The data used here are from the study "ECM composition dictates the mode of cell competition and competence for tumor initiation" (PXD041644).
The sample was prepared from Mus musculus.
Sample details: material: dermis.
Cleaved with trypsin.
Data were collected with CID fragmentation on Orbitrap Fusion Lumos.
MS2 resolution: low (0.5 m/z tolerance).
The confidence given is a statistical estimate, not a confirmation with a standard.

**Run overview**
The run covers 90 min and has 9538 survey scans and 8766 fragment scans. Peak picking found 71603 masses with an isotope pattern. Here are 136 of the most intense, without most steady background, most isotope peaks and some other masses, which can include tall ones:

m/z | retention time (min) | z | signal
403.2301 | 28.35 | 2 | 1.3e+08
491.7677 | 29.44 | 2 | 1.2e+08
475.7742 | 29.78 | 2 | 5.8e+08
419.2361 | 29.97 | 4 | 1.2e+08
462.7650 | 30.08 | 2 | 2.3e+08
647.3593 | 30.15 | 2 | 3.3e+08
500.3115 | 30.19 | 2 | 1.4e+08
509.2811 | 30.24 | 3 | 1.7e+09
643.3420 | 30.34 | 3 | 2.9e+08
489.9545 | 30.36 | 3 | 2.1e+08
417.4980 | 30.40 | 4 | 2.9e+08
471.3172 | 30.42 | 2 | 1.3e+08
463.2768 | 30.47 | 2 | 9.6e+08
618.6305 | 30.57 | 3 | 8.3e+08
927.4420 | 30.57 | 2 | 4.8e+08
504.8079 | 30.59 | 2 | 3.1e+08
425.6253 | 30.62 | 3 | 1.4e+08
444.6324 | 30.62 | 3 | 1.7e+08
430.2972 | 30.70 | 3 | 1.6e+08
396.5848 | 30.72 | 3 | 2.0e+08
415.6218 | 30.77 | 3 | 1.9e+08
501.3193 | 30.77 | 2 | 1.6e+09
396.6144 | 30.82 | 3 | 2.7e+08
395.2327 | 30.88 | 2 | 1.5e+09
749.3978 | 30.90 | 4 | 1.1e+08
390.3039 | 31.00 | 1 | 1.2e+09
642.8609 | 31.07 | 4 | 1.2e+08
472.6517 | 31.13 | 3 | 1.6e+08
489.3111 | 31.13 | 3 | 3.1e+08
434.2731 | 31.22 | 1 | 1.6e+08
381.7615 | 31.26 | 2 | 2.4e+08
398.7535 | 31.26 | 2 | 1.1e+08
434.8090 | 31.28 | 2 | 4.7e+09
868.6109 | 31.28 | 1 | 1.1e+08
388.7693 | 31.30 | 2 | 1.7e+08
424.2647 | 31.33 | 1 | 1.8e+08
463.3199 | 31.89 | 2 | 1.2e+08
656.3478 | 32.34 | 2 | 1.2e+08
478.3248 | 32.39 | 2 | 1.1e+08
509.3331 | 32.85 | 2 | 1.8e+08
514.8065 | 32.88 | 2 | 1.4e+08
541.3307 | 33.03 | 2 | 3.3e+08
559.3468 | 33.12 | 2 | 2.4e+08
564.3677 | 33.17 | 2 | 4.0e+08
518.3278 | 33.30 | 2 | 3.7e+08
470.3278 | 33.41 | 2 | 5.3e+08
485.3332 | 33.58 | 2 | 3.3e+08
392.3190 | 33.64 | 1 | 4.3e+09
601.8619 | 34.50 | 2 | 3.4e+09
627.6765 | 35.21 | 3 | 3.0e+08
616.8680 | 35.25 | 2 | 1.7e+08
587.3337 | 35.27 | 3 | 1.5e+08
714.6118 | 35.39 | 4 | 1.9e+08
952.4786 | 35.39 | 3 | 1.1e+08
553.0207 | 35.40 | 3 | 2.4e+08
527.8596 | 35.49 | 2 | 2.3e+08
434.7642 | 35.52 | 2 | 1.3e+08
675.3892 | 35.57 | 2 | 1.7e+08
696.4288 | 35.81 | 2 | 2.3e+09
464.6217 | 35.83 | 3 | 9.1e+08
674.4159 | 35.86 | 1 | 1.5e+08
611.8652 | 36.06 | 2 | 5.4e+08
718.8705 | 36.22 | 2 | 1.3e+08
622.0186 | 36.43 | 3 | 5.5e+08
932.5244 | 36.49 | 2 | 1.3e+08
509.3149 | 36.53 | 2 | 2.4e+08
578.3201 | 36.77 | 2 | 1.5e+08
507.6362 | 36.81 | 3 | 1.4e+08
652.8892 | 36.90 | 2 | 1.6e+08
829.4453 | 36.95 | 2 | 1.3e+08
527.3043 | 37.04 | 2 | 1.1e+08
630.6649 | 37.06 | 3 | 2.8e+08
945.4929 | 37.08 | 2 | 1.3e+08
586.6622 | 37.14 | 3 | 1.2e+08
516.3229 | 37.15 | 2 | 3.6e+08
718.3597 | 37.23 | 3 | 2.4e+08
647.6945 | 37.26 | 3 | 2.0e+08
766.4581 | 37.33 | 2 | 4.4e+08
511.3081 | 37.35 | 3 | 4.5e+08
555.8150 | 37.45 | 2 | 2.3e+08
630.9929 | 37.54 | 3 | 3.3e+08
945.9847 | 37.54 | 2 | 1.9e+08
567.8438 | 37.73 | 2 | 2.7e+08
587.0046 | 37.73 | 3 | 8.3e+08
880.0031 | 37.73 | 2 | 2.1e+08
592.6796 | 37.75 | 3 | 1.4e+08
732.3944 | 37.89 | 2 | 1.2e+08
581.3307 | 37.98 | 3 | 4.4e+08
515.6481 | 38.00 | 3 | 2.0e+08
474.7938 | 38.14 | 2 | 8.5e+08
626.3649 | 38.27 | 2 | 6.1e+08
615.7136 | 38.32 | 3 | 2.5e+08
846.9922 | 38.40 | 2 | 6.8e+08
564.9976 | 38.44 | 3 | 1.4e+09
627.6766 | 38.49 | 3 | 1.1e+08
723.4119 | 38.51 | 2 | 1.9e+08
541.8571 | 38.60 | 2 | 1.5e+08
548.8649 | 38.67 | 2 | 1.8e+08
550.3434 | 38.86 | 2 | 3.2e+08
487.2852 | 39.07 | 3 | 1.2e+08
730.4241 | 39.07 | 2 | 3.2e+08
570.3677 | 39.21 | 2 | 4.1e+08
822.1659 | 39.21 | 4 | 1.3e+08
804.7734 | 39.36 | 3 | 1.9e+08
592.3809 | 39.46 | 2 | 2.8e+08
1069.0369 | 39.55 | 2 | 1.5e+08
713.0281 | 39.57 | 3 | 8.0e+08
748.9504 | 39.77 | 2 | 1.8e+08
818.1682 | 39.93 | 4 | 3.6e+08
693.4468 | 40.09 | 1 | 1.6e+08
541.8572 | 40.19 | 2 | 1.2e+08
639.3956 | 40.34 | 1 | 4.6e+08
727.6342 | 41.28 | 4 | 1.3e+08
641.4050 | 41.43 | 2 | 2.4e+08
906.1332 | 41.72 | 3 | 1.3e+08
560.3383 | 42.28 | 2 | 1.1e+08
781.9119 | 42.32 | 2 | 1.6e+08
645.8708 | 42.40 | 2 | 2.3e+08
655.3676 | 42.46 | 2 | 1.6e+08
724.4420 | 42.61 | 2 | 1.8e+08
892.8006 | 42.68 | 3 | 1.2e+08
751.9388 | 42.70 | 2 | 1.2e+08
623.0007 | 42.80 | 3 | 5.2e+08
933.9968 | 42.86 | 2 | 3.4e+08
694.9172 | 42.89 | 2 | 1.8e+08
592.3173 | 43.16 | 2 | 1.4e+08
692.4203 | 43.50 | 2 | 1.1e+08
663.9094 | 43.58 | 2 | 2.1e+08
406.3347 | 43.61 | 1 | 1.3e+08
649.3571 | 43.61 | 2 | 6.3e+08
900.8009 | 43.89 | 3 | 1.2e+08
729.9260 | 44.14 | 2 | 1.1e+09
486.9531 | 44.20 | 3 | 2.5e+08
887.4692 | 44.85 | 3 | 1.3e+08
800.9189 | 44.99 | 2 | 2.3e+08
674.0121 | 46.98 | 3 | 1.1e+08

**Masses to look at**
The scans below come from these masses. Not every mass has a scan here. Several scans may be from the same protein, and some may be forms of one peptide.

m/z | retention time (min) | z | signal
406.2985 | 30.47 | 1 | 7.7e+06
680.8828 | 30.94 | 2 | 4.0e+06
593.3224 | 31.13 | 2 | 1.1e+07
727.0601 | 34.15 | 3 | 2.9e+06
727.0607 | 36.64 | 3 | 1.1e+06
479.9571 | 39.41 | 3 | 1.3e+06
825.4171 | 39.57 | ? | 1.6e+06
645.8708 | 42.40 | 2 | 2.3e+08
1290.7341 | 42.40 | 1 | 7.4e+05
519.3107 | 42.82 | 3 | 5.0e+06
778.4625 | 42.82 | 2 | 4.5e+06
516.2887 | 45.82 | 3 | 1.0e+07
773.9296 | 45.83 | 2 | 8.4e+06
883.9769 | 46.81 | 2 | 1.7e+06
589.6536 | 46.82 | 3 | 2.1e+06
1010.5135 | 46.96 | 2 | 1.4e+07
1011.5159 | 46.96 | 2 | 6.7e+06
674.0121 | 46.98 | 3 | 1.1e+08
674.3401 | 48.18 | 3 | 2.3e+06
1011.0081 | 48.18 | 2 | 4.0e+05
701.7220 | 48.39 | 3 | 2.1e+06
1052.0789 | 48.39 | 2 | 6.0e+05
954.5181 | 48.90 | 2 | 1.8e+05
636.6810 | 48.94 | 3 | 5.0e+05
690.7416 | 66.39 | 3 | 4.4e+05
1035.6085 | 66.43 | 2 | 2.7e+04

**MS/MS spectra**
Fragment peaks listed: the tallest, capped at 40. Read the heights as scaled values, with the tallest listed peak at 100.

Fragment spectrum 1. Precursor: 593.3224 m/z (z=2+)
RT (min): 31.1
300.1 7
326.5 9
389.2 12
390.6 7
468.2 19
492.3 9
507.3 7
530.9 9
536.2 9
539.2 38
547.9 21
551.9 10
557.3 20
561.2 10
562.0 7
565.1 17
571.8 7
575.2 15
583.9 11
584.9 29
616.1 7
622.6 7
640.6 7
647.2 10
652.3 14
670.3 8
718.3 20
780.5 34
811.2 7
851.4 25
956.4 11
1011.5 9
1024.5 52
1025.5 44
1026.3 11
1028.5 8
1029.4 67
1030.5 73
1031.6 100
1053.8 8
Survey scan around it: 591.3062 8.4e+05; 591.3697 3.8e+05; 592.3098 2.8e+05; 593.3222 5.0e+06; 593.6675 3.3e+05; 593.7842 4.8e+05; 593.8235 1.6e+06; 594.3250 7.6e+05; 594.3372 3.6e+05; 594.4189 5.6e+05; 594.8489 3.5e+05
Proposed sequence: (+304.21)-YALQAC(+57.02)R - 99%
From: Macrophage mannose receptor 1 (Mrc1, Q61830)
Fragment assignments: 389.2 [y_3-17] | 468.2 [b_1] | 539.2 [b_2] | 647.2 [y_5] | 652.3 [b_3] | 718.3 [y_6] | 780.5 [b_4] | 851.4 [b_5] | 1011.5 [b_6]

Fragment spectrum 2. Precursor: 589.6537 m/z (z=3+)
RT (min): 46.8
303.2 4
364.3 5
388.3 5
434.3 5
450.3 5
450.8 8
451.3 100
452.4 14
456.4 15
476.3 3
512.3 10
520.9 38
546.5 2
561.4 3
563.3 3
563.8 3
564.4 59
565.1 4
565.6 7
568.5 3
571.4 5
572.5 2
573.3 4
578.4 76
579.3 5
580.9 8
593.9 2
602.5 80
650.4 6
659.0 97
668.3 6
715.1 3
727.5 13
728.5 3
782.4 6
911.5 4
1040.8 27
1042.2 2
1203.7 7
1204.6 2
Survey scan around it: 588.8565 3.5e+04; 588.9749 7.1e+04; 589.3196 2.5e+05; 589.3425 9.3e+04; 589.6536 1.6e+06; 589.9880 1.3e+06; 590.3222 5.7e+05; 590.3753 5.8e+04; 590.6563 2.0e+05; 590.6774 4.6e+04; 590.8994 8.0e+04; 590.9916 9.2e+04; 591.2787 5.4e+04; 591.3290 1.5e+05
Proposed sequence: (+304.21)-ESFNEEYLK(+304.21) - 99%
From: Acid sphingomyelinase-like phosphodiesterase 3b (Smpdl3b, P58242)
Fragment assignments: 364.3 [y_3(2+)] | 451.3 [y_1] | 452.4 [y_1 M+1] | 456.4 [b_5(2+)] | 520.9 [b_6(2+)] | 546.5 [y_2-18] | 564.4 [y_2] | 602.5 [b_7(2+)] | 659.0 [b_8(2+)] | 668.3 [b_3] | 727.5 [y_3] | 728.5 [y_3 M+1] | 782.4 [b_4] | 911.5 [b_5] | 1203.7 [b_7] | 1204.6 [b_7 M+1]

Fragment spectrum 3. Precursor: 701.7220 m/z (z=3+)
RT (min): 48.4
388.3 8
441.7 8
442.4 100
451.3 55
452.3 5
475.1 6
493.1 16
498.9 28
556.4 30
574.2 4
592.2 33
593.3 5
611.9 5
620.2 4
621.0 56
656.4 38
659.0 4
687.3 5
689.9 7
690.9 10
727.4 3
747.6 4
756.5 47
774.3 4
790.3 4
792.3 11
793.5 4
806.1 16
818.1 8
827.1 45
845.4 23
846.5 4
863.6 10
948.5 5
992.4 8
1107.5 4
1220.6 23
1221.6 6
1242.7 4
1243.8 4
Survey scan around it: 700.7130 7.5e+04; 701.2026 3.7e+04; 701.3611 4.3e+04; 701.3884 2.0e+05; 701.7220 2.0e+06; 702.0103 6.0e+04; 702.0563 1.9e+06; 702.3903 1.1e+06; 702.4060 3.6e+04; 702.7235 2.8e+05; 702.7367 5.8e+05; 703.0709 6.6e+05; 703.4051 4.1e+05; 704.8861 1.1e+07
Proposed sequence: (+42.01)-SM(+15.99)TDVLSAEDIK(+304.21)K(+304.21) - 99%
From: Parvalbumin alpha (Pvalb, P32848)
Fragment assignments: 442.4 [y_2(2+)] | 451.3 [y_1] | 452.3 [y_1 M+1] | 475.1 [b_4-18] | 493.1 [b_4] | 498.9 [y_3(2+) or y_8-18(3+)] | 556.4 [y_4(2+)] | 574.2 [b_5-18] | 592.2 [b_5] | 593.3 [b_5 M+1] | 621.0 [y_5(2+)] | 656.4 [y_6(2+)] | 659.0 [y_12(3+)] | 687.3 [b_6-18] | 690.9 [y_7-18(2+)] | 747.6 [y_8-18(2+)] | 756.5 [y_8(2+)] | 774.3 [b_7-18] | 792.3 [b_7] | 806.1 [y_9(2+)] | 818.1 [b_12-18(2+)] | 827.1 [b_12(2+)] | 845.4 [b_8-18] | 846.5 [b_8-18 M+1] | 863.6 [y_10(2+)] | 992.4 [b_9] | 1107.5 [b_10] | 1220.6 [b_11] | 1221.6 [b_11 M+1]

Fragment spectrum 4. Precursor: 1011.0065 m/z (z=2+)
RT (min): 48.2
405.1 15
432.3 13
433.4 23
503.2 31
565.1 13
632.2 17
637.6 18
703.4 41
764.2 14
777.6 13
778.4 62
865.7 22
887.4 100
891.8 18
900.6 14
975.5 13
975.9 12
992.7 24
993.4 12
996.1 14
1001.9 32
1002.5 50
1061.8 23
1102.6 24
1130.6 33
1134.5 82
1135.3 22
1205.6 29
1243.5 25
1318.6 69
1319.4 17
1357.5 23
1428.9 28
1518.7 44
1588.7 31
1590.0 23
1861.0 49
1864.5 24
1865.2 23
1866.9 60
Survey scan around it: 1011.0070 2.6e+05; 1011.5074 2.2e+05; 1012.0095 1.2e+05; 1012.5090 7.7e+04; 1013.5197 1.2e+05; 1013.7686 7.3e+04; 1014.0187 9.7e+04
Proposed sequence: (+304.21)-QC(+57.02)ANLQN(+0.98)AIAEAEQR - 99%
From: Keratin, type II cytoskeletal 5 (Krt5, Q922U2) (or a close relative)
Fragment assignments: 405.1 [a_1] | 432.3 [y_3] | 433.4 [b_1] | 503.2 [y_4] | 632.2 [y_5] | 703.4 [y_6] | 778.4 [b_4] | 887.4 [y_8] | 891.8 [b_5] | 1001.9 [prec-18(2+)] | 1130.6 [y_10] | 1134.5 [b_7] | 1135.3 [b_7 M+1] | 1205.6 [b_8] | 1243.5 [y_11] | 1318.6 [b_9] | 1319.4 [b_9 M+1] | 1357.5 [y_12] | 1428.9 [y_13] | 1518.7 [b_11] | 1588.7 [y_14] | 1590.0 [b_12]

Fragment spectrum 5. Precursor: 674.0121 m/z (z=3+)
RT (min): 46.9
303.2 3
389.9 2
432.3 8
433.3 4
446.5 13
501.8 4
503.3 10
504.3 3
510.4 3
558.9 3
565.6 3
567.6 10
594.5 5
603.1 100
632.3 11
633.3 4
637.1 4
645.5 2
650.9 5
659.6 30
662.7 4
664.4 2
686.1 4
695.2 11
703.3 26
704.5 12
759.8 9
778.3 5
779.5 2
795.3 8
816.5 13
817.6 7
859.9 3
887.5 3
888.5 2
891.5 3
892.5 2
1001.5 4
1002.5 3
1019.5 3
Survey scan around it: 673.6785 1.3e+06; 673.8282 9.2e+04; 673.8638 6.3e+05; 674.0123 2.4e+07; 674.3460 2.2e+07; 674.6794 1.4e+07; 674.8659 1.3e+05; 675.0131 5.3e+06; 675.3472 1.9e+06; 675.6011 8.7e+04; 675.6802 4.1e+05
Relative to scan 4, this peptide measures about 0.98 Da lighter. Shared peaks include scan 4's b_4, b_5, y_3, y_4, y_5, y_6 and y_8.
Proposed sequence: (+304.21)-QC(+57.02)ANLQNAIAEAEQR - 99%
From: Keratin, type II cytoskeletal 5 (Krt5, Q922U2) (or a close relative)
Fragment assignments: 303.2 [y_2] | 432.3 [y_3] | 446.5 [b_5(2+)] | 503.3 [y_4] | 504.3 [y_4 M+1] | 567.6 [b_7(2+)] | 603.1 [b_8(2+)] | 632.3 [y_5] | 633.3 [y_5 M+1] | 659.6 [b_9(2+)] | 664.4 [b_3] | 695.2 [b_10(2+)] | 703.3 [y_6] | 704.5 [y_6 M+1] | 759.8 [b_11(2+)] | 778.3 [b_4] | 779.5 [b_4 M+1] | 795.3 [b_12(2+)] | 816.5 [y_7] | 817.6 [y_7 M+1] | 887.5 [y_8] | 888.5 [y_8 M+1] | 891.5 [b_5] | 892.5 [b_5 M+1] | 1019.5 [b_6]

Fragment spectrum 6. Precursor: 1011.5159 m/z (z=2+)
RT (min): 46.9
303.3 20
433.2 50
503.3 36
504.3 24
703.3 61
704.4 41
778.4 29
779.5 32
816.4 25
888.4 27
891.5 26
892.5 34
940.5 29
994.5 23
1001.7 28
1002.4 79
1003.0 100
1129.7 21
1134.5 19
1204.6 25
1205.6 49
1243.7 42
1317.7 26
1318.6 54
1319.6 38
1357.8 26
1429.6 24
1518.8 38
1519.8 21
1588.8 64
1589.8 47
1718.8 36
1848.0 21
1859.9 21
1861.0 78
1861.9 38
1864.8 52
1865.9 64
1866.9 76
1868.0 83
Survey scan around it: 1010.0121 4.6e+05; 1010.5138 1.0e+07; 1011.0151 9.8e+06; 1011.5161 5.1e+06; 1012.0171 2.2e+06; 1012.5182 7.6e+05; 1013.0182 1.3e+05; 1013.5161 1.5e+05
Proposed sequence: (+304.21)-QC(+57.02)ANLQN(+0.98)AIAEAEQR as its M+1 isotope - 45% or (+304.21)-QC(+57.02)AN(+0.98)LQNAIAEAEQR as its M+1 isotope - 30% or (+304.21)-QC(+57.02)ANLQ(+0.98)NAIAEAEQR as its M+1 isotope - 10% or other - 15%
From: Keratin, type II cytoskeletal 5 (Krt5, Q922U2) (or a close relative)
Fragment assignments, taking the likeliest candidate: 303.3 [y_2] | 433.2 [b_1] | 503.3 [y_4] | 703.3 [y_6] | 778.4 [b_4] | 816.4 [y_7] | 891.5 [b_5] | 1134.5 [b_7] | 1205.6 [b_8] | 1243.7 [y_11] | 1318.6 [b_9] | 1319.6 [b_9 M+1] | 1357.8 [y_12] | 1518.8 [b_11] | 1519.8 [b_11 M+1] | 1588.8 [y_14] | 1718.8 [b_13]

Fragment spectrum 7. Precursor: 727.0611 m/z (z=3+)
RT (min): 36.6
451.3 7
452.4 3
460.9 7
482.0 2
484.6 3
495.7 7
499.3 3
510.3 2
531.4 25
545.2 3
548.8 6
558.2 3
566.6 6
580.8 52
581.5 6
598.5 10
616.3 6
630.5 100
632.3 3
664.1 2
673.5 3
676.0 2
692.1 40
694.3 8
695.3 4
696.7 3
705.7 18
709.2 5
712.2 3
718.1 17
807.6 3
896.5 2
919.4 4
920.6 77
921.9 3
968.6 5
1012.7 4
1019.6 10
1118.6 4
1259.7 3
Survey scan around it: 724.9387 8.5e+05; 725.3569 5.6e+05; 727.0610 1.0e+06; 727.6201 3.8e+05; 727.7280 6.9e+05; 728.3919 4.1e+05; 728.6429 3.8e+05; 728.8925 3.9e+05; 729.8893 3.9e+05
Proposed sequence: (+304.21)-M(+15.99)VSQSHAVVPEGADK(+304.21) - 99%
From: Macrophage mannose receptor 1 (Mrc1, Q61830)
Fragment assignments: 451.3 [y_1] | 452.4 [y_1 M+1] | 460.9 [y_6(2+)] | 495.7 [b_6(2+)] | 510.3 [y_7(2+)] | 531.4 [b_7(2+)] | 580.8 [b_8(2+)] | 630.5 [b_9(2+)] | 664.1 [y_10(2+)] | 694.3 [y_4] | 695.3 [y_4 M+1] | 807.6 [b_13(2+)] | 920.6 [y_6] | 1019.6 [y_7] | 1118.6 [y_8] | 1259.7 [b_9]

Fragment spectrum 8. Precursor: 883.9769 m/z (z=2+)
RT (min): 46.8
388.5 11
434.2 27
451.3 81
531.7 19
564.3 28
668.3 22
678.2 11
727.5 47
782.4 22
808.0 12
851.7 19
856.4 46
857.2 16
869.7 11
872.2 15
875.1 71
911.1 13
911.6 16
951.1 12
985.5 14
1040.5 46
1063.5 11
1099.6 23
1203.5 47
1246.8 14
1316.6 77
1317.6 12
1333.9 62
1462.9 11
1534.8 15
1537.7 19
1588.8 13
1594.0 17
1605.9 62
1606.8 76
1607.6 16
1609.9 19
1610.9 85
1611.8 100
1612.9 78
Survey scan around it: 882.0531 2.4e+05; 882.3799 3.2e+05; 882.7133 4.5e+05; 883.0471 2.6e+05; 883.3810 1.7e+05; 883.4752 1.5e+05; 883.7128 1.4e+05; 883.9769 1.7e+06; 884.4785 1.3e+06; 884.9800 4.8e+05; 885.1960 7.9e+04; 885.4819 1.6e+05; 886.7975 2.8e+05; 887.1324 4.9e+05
The same neutral mass as scan 2, in a different charge state and at about the same time. Recurring here: scan 2's b_3, b_4, b_5, b_7, y_1, y_2 and y_3.
Proposed sequence: (+304.21)-ESFNEEYLK(+304.21) - 99%
From: Acid sphingomyelinase-like phosphodiesterase 3b (Smpdl3b, P58242)
Fragment assignments: 434.2 [b_1] | 451.3 [y_1] | 564.3 [y_2] | 668.3 [b_3] | 727.5 [y_3] | 782.4 [b_4] | 856.4 [y_4] | 875.1 [prec-18(2+)] | 911.6 [b_5] | 985.5 [y_5] | 1040.5 [b_6] | 1099.6 [y_6] | 1203.5 [b_7] | 1246.8 [y_7] | 1316.6 [b_8] | 1317.6 [b_8 M+1] | 1333.9 [y_8]

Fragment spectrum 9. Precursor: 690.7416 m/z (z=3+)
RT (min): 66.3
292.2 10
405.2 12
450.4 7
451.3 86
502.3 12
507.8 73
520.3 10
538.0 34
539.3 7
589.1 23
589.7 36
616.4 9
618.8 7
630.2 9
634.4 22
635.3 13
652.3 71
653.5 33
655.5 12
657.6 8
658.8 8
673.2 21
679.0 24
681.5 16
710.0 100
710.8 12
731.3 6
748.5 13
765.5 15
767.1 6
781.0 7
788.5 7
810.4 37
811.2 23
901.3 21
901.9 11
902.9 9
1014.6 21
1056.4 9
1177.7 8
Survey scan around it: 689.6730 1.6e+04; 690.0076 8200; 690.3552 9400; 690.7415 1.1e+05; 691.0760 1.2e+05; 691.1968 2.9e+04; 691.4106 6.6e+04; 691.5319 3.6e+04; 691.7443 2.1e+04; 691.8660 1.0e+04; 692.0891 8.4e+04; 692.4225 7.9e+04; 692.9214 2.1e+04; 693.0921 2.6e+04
Proposed sequence: (+304.21)-DPLTGILYQINSK(+304.21) - 99%
From: Macrophage mannose receptor 1 (Mrc1, Q61830)
Fragment assignments: 451.3 [y_1] | 507.8 [b_7(2+)] | 538.0 [y_2] | 589.7 [b_8(2+)] | 630.2 [b_3] | 634.4 [y_3-18] | 652.3 [y_3] | 710.0 [b_10(2+)] | 731.3 [b_4] | 748.5 [y_4-17] | 765.5 [y_4] | 767.1 [b_11(2+)] | 788.5 [b_5] | 810.4 [b_12(2+)] | 901.3 [b_6] | 1014.6 [b_7] | 1056.4 [y_6] | 1177.7 [b_8]

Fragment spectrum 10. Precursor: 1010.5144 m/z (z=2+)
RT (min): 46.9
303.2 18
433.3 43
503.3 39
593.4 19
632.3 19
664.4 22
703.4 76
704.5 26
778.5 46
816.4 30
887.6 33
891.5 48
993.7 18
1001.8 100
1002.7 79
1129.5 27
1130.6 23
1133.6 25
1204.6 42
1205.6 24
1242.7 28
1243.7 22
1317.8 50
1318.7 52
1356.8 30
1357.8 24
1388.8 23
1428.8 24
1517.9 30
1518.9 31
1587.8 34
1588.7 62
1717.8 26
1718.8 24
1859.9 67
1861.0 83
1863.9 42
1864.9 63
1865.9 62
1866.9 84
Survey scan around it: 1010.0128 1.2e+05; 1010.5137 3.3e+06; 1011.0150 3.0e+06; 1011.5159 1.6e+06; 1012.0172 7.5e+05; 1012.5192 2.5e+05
Same neutral mass as scan 5, at another charge and at about the same time. Shared peaks include that scan's b_4, b_5, y_2, y_4, y_5, y_6, y_7 and y_8.
Proposed sequence: (+304.21)-QC(+57.02)ANLQNAIAEAEQR - 99%
From: Keratin, type II cytoskeletal 5 (Krt5, Q922U2) (or a close relative)
Fragment assignments: 303.2 [y_2] | 433.3 [b_1] | 503.3 [y_4] | 593.4 [b_2] | 632.3 [y_5] | 664.4 [b_3] | 703.4 [y_6] | 704.5 [y_6 M+1] | 778.5 [b_4] | 816.4 [y_7] | 887.6 [y_8] | 891.5 [b_5] | 1001.8 [prec-18(2+)] | 1129.5 [y_10] | 1130.6 [y_10 M+1] | 1133.6 [b_7] | 1204.6 [b_8] | 1205.6 [b_8 M+1] | 1242.7 [y_11] | 1243.7 [y_11 M+1] | 1317.8 [b_9] | 1356.8 [y_12] | 1357.8 [y_12 M+1] | 1388.8 [b_10] | 1517.9 [b_11] | 1518.9 [b_11 M+1] | 1587.8 [y_14] | 1588.7 [b_12] | 1717.8 [b_13] | 1718.8 [b_13 M+1]

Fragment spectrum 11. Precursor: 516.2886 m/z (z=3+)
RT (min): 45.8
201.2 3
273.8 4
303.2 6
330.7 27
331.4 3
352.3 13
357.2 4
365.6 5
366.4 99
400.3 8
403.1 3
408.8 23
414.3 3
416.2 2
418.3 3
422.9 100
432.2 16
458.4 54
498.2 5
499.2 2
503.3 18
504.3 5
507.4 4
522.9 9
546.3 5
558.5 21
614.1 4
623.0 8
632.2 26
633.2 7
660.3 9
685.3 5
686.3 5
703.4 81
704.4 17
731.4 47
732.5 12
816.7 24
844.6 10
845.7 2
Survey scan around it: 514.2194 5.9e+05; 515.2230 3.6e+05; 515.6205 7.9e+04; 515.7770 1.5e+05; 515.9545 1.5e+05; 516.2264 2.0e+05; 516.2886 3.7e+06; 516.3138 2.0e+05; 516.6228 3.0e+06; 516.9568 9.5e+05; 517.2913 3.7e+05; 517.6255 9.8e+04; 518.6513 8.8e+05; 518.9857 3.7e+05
Against scan 10, the neutral mass is about 473.17 Da lighter. Shared peaks include scan 10's y_2, y_4, y_5 and y_6. Moved by the same mass: scan 10's b_5 to 418.3 (b_1 here), b_7 to 660.3 (b_3 here), b_8 to 731.4 (b_4 here), b_9 to 844.6 (b_5 here).
Proposed sequence: (+304.21)-LQNAIAEAEQR - 99%
From: Keratin, type II cytoskeletal 5 (Krt5, Q922U2) (or a close relative)
Fragment assignments: 303.2 [y_2] | 330.7 [b_3(2+)] | 352.3 [y_6(2+)] | 366.4 [b_4(2+)] | 408.8 [y_7(2+)] | 418.3 [b_1] | 422.9 [b_5(2+)] | 432.2 [y_3] | 458.4 [b_6(2+)] | 503.3 [y_4] | 504.3 [y_4 M+1] | 522.9 [b_7(2+)] | 546.3 [b_2] | 558.5 [b_8(2+)] | 623.0 [b_9(2+)] | 632.2 [y_5] | 633.2 [y_5 M+1] | 660.3 [b_3] | 685.3 [y_6-18] | 703.4 [y_6] | 704.4 [y_6 M+1] | 731.4 [b_4] | 732.5 [b_4 M+1] | 844.6 [b_5] | 845.7 [b_5 M+1]

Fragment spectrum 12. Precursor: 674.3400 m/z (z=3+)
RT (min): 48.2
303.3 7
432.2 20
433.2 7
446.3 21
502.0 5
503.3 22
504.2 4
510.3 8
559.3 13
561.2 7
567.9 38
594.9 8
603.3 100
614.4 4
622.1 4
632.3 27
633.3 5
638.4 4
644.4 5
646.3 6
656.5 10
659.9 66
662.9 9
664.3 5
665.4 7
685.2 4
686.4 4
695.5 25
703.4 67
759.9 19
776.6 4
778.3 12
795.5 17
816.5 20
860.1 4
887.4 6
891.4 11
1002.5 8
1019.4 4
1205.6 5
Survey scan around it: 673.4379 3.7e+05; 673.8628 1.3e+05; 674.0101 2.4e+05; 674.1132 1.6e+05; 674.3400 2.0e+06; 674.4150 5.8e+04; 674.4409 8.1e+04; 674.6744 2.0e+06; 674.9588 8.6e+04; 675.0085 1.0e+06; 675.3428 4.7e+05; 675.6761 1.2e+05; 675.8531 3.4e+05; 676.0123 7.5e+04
Same neutral mass as scan 4, at another charge and at about the same time. The peaks in common include scan 4's b_4, b_5, b_8, y_3, y_4, y_5, y_6 and y_8.
Proposed sequence: (+304.21)-QC(+57.02)ANLQN(+0.98)AIAEAEQR - 98%
From: Keratin, type II cytoskeletal 5 (Krt5, Q922U2) (or a close relative)
Fragment assignments: 303.3 [y_2] | 432.2 [y_3] | 446.3 [b_5(2+)] | 502.0 [y_9(2+)] | 503.3 [y_4] | 504.2 [y_4 M+1] | 510.3 [b_6(2+)] | 567.9 [b_7(2+)] | 603.3 [b_8(2+)] | 632.3 [y_5] | 633.3 [y_5 M+1] | 646.3 [b_3-18] | 659.9 [b_9(2+)] | 664.3 [b_3] | 685.2 [y_6-18] | 695.5 [b_10(2+)] | 703.4 [y_6] | 759.9 [b_11(2+)] | 778.3 [b_4] | 795.5 [b_12(2+)] | 816.5 [y_7] | 860.1 [b_13(2+)] | 887.4 [y_8] | 891.4 [b_5] | 1002.5 [y_9] | 1019.4 [b_6] | 1205.6 [b_8]

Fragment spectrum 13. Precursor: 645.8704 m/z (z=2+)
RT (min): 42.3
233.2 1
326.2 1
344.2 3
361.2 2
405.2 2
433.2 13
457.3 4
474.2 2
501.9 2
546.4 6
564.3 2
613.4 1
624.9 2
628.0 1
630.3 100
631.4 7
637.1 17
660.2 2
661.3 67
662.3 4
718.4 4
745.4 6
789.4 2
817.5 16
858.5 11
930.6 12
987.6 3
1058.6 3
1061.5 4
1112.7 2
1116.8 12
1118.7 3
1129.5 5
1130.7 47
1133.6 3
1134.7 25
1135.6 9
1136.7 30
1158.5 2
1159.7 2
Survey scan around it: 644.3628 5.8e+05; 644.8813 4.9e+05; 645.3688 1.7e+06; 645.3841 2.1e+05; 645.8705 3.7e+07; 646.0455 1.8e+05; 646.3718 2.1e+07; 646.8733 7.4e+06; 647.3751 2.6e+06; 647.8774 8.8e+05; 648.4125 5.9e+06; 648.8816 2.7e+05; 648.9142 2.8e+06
Proposed sequence: (+304.21)-QLDGVLGER - 99%
From: Keratin, type II cytoskeletal 5 (Krt5, Q922U2) (or a close relative)
Fragment assignments: 344.2 [y_3-17] | 361.2 [y_3] | 405.2 [a_1] | 433.2 [b_1] | 457.3 [y_4-17] | 474.2 [y_4] | 546.4 [b_2] | 630.3 [y_6] | 631.4 [y_6 M+1] | 637.1 [prec-18(2+)] | 661.3 [b_3] | 662.3 [b_3 M+1] | 718.4 [b_4] | 745.4 [y_7] | 817.5 [b_5] | 858.5 [y_8] | 930.6 [b_6] | 987.6 [b_7] | 1116.8 [b_8]

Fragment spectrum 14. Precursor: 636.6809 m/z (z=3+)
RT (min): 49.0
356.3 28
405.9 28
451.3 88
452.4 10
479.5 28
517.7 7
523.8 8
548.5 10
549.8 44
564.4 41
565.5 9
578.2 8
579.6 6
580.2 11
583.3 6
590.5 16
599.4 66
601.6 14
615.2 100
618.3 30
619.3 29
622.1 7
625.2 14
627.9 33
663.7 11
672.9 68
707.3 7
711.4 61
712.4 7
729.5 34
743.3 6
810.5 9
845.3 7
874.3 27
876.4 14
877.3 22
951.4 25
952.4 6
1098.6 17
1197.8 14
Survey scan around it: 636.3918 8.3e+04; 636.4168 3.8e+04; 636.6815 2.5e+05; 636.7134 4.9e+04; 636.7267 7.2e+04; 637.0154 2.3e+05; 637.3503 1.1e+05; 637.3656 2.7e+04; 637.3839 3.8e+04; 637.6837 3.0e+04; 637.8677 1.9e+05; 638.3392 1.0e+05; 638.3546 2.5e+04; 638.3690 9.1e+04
Proposed sequence: (+304.21)-TTAEN(+0.98)EFVM(+15.99)LK(+304.21) - 95%
From: Keratin, type II cytoskeletal 5 (Krt5, Q922U2) (or a close relative)
Fragment assignments: 356.3 [y_3(2+)] | 405.9 [y_4(2+)] | 451.3 [y_1] | 452.4 [y_1 M+1] | 479.5 [y_5(2+)] | 549.8 [b_7(2+)] | 564.4 [y_2] | 565.5 [y_2 M+1] | 578.2 [b_3] | 590.5 [b_8-18(2+)] | 599.4 [b_8(2+)] | 601.6 [y_7(2+)] | 672.9 [b_9(2+)] | 707.3 [b_4] | 711.4 [y_3] | 712.4 [y_3 M+1] | 729.5 [b_10(2+)] | 810.5 [y_4] | 951.4 [b_6] | 952.4 [b_6 M+1] | 1098.6 [b_7]

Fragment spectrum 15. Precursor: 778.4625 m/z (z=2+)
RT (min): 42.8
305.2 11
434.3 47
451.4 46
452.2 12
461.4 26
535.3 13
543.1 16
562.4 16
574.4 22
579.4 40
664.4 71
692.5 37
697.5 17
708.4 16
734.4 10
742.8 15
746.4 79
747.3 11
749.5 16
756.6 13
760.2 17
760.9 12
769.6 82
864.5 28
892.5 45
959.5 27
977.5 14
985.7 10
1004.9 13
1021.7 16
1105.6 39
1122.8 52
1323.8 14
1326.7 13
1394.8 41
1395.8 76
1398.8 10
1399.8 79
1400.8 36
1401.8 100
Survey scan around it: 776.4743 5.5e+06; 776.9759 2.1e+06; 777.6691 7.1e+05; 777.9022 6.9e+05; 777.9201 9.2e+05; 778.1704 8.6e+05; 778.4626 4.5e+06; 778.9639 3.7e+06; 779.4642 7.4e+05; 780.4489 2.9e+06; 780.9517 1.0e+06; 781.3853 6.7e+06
Proposed sequence: (+304.21)-ETELSLQK(+304.21) - 99%
From: Tripartite motif-containing protein 29 (Trim29, Q8R2Q0)
Fragment assignments: 434.3 [b_1] | 451.4 [y_1] | 452.2 [y_1 M+1] | 535.3 [b_2] | 579.4 [y_2] | 664.4 [b_3] | 692.5 [y_3] | 749.5 [a_4] | 769.6 [prec-18(2+)] | 864.5 [b_5] | 892.5 [y_5] | 959.5 [b_6-18] | 977.5 [b_6] | 1021.7 [y_6] | 1105.6 [b_7] | 1122.8 [y_7]

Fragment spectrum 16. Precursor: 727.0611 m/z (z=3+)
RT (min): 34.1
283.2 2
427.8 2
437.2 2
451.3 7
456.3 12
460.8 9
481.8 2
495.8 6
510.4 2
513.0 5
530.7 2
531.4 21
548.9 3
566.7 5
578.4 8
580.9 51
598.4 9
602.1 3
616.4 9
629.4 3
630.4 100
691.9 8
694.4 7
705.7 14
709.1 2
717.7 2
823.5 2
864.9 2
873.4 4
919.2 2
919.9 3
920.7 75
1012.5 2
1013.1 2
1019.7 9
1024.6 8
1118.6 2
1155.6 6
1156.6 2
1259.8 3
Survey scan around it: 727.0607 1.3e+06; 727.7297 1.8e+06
The same precursor as scan 7, but 3 min earlier. The peaks in common include scan 7's b_9(2+), y_1, y_4, y_6, y_6(2+), y_7, y_7(2+) and y_8.
Proposed sequence: (+304.21)-M(+15.99)VSQSHAVVPEGADK(+304.21) - 98%
From: Macrophage mannose receptor 1 (Mrc1, Q61830)
Fragment assignments: 451.3 [y_1] | 460.8 [y_6(2+)] | 495.8 [b_6(2+)] | 510.4 [y_7(2+)] | 531.4 [b_7(2+)] | 580.9 [b_8(2+)] | 630.4 [b_9(2+)] | 694.4 [y_4] | 823.5 [y_5] | 920.7 [y_6] | 1019.7 [y_7] | 1118.6 [y_8] | 1259.8 [b_9]

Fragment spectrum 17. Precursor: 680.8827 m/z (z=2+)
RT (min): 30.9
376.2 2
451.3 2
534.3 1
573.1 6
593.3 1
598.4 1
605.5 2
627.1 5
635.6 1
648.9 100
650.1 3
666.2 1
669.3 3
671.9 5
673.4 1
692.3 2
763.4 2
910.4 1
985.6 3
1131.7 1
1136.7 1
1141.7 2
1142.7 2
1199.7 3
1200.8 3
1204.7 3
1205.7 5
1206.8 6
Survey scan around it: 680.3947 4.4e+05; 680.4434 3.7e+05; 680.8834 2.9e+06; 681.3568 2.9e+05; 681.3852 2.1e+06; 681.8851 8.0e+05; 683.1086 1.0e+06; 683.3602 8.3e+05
Proposed sequence: (+304.21)-AGC(+57.02)VAM(+15.99)K(+304.21) - 90%
From: Macrophage mannose receptor 1 (Mrc1, Q61830)
Fragment assignments: 376.2 [b_1] | 451.3 [y_1] | 593.3 [b_3] | 598.4 [y_2] | 669.3 [y_3] | 671.9 [prec-18(2+)] | 692.3 [b_4] | 763.4 [b_5] | 985.6 [y_6]

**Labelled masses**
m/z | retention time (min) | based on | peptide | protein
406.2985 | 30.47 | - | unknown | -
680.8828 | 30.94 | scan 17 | (+304.21)-AGC(+57.02)VAM(+15.99)K(+304.21) | Mrc1
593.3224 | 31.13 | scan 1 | (+304.21)-YALQAC(+57.02)R | Mrc1
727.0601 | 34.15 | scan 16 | (+304.21)-M(+15.99)VSQSHAVVPEGADK(+304.21) | Mrc1
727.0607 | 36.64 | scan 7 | (+304.21)-M(+15.99)VSQSHAVVPEGADK(+304.21) | Mrc1
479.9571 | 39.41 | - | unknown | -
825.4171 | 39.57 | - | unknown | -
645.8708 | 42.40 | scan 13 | (+304.21)-QLDGVLGER | Krt5 (or a close relative)
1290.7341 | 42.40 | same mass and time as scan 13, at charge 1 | (+304.21)-QLDGVLGER | Krt5 (or a close relative)
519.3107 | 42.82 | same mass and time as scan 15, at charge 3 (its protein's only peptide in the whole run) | (+304.21)-ETELSLQK(+304.21) | Trim29 (rests on one peptide)
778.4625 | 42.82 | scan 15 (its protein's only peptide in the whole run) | (+304.21)-ETELSLQK(+304.21) | Trim29 (rests on one peptide)
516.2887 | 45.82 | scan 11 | (+304.21)-LQNAIAEAEQR | Krt5 (or a close relative)
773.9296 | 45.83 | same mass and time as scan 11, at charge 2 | (+304.21)-LQNAIAEAEQR | Krt5 (or a close relative)
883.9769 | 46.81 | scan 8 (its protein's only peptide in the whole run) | (+304.21)-ESFNEEYLK(+304.21) | Smpdl3b (rests on one peptide)
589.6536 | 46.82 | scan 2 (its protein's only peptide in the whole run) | (+304.21)-ESFNEEYLK(+304.21) | Smpdl3b (rests on one peptide)
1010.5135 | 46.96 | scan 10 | (+304.21)-QC(+57.02)ANLQNAIAEAEQR | Krt5 (or a close relative)
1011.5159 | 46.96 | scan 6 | (+304.21)-QC(+57.02)ANLQN(+0.98)AIAEAEQR as its M+1 isotope (uncertain) | Krt5 (or a close relative)
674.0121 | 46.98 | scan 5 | (+304.21)-QC(+57.02)ANLQNAIAEAEQR | Krt5 (or a close relative)
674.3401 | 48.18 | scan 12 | (+304.21)-QC(+57.02)ANLQN(+0.98)AIAEAEQR | Krt5 (or a close relative)
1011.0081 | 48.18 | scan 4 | (+304.21)-QC(+57.02)ANLQN(+0.98)AIAEAEQR | Krt5 (or a close relative)
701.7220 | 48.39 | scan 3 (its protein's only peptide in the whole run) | (+42.01)-SM(+15.99)TDVLSAEDIK(+304.21)K(+304.21) | Pvalb (rests on one peptide)
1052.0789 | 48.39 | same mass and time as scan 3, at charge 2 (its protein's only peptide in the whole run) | (+42.01)-SM(+15.99)TDVLSAEDIK(+304.21)K(+304.21) | Pvalb (rests on one peptide)
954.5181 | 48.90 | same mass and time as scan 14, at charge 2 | (+304.21)-TTAEN(+0.98)EFVM(+15.99)LK(+304.21) | Krt5 (or a close relative)
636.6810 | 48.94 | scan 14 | (+304.21)-TTAEN(+0.98)EFVM(+15.99)LK(+304.21) | Krt5 (or a close relative)
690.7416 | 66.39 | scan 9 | (+304.21)-DPLTGILYQINSK(+304.21) | Mrc1
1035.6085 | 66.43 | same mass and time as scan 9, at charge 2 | (+304.21)-DPLTGILYQINSK(+304.21) | Mrc1

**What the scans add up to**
- Scans 1, 7, 9, 16 and 17: 4 peptides of Macrophage mannose receptor 1 (Mrc1, Q61830). These scans cover residues 223-235, 386-392, 488-502 and 598-604 of its 1456 residues.
- Scans 4, 5, 6, 10, 11, 12, 13 and 14: 4 peptides of Keratin, type II cytoskeletal 5 (Krt5, Q922U2). These scans cover residues 223-231, 260-270 and 400-414 of its 580 residues.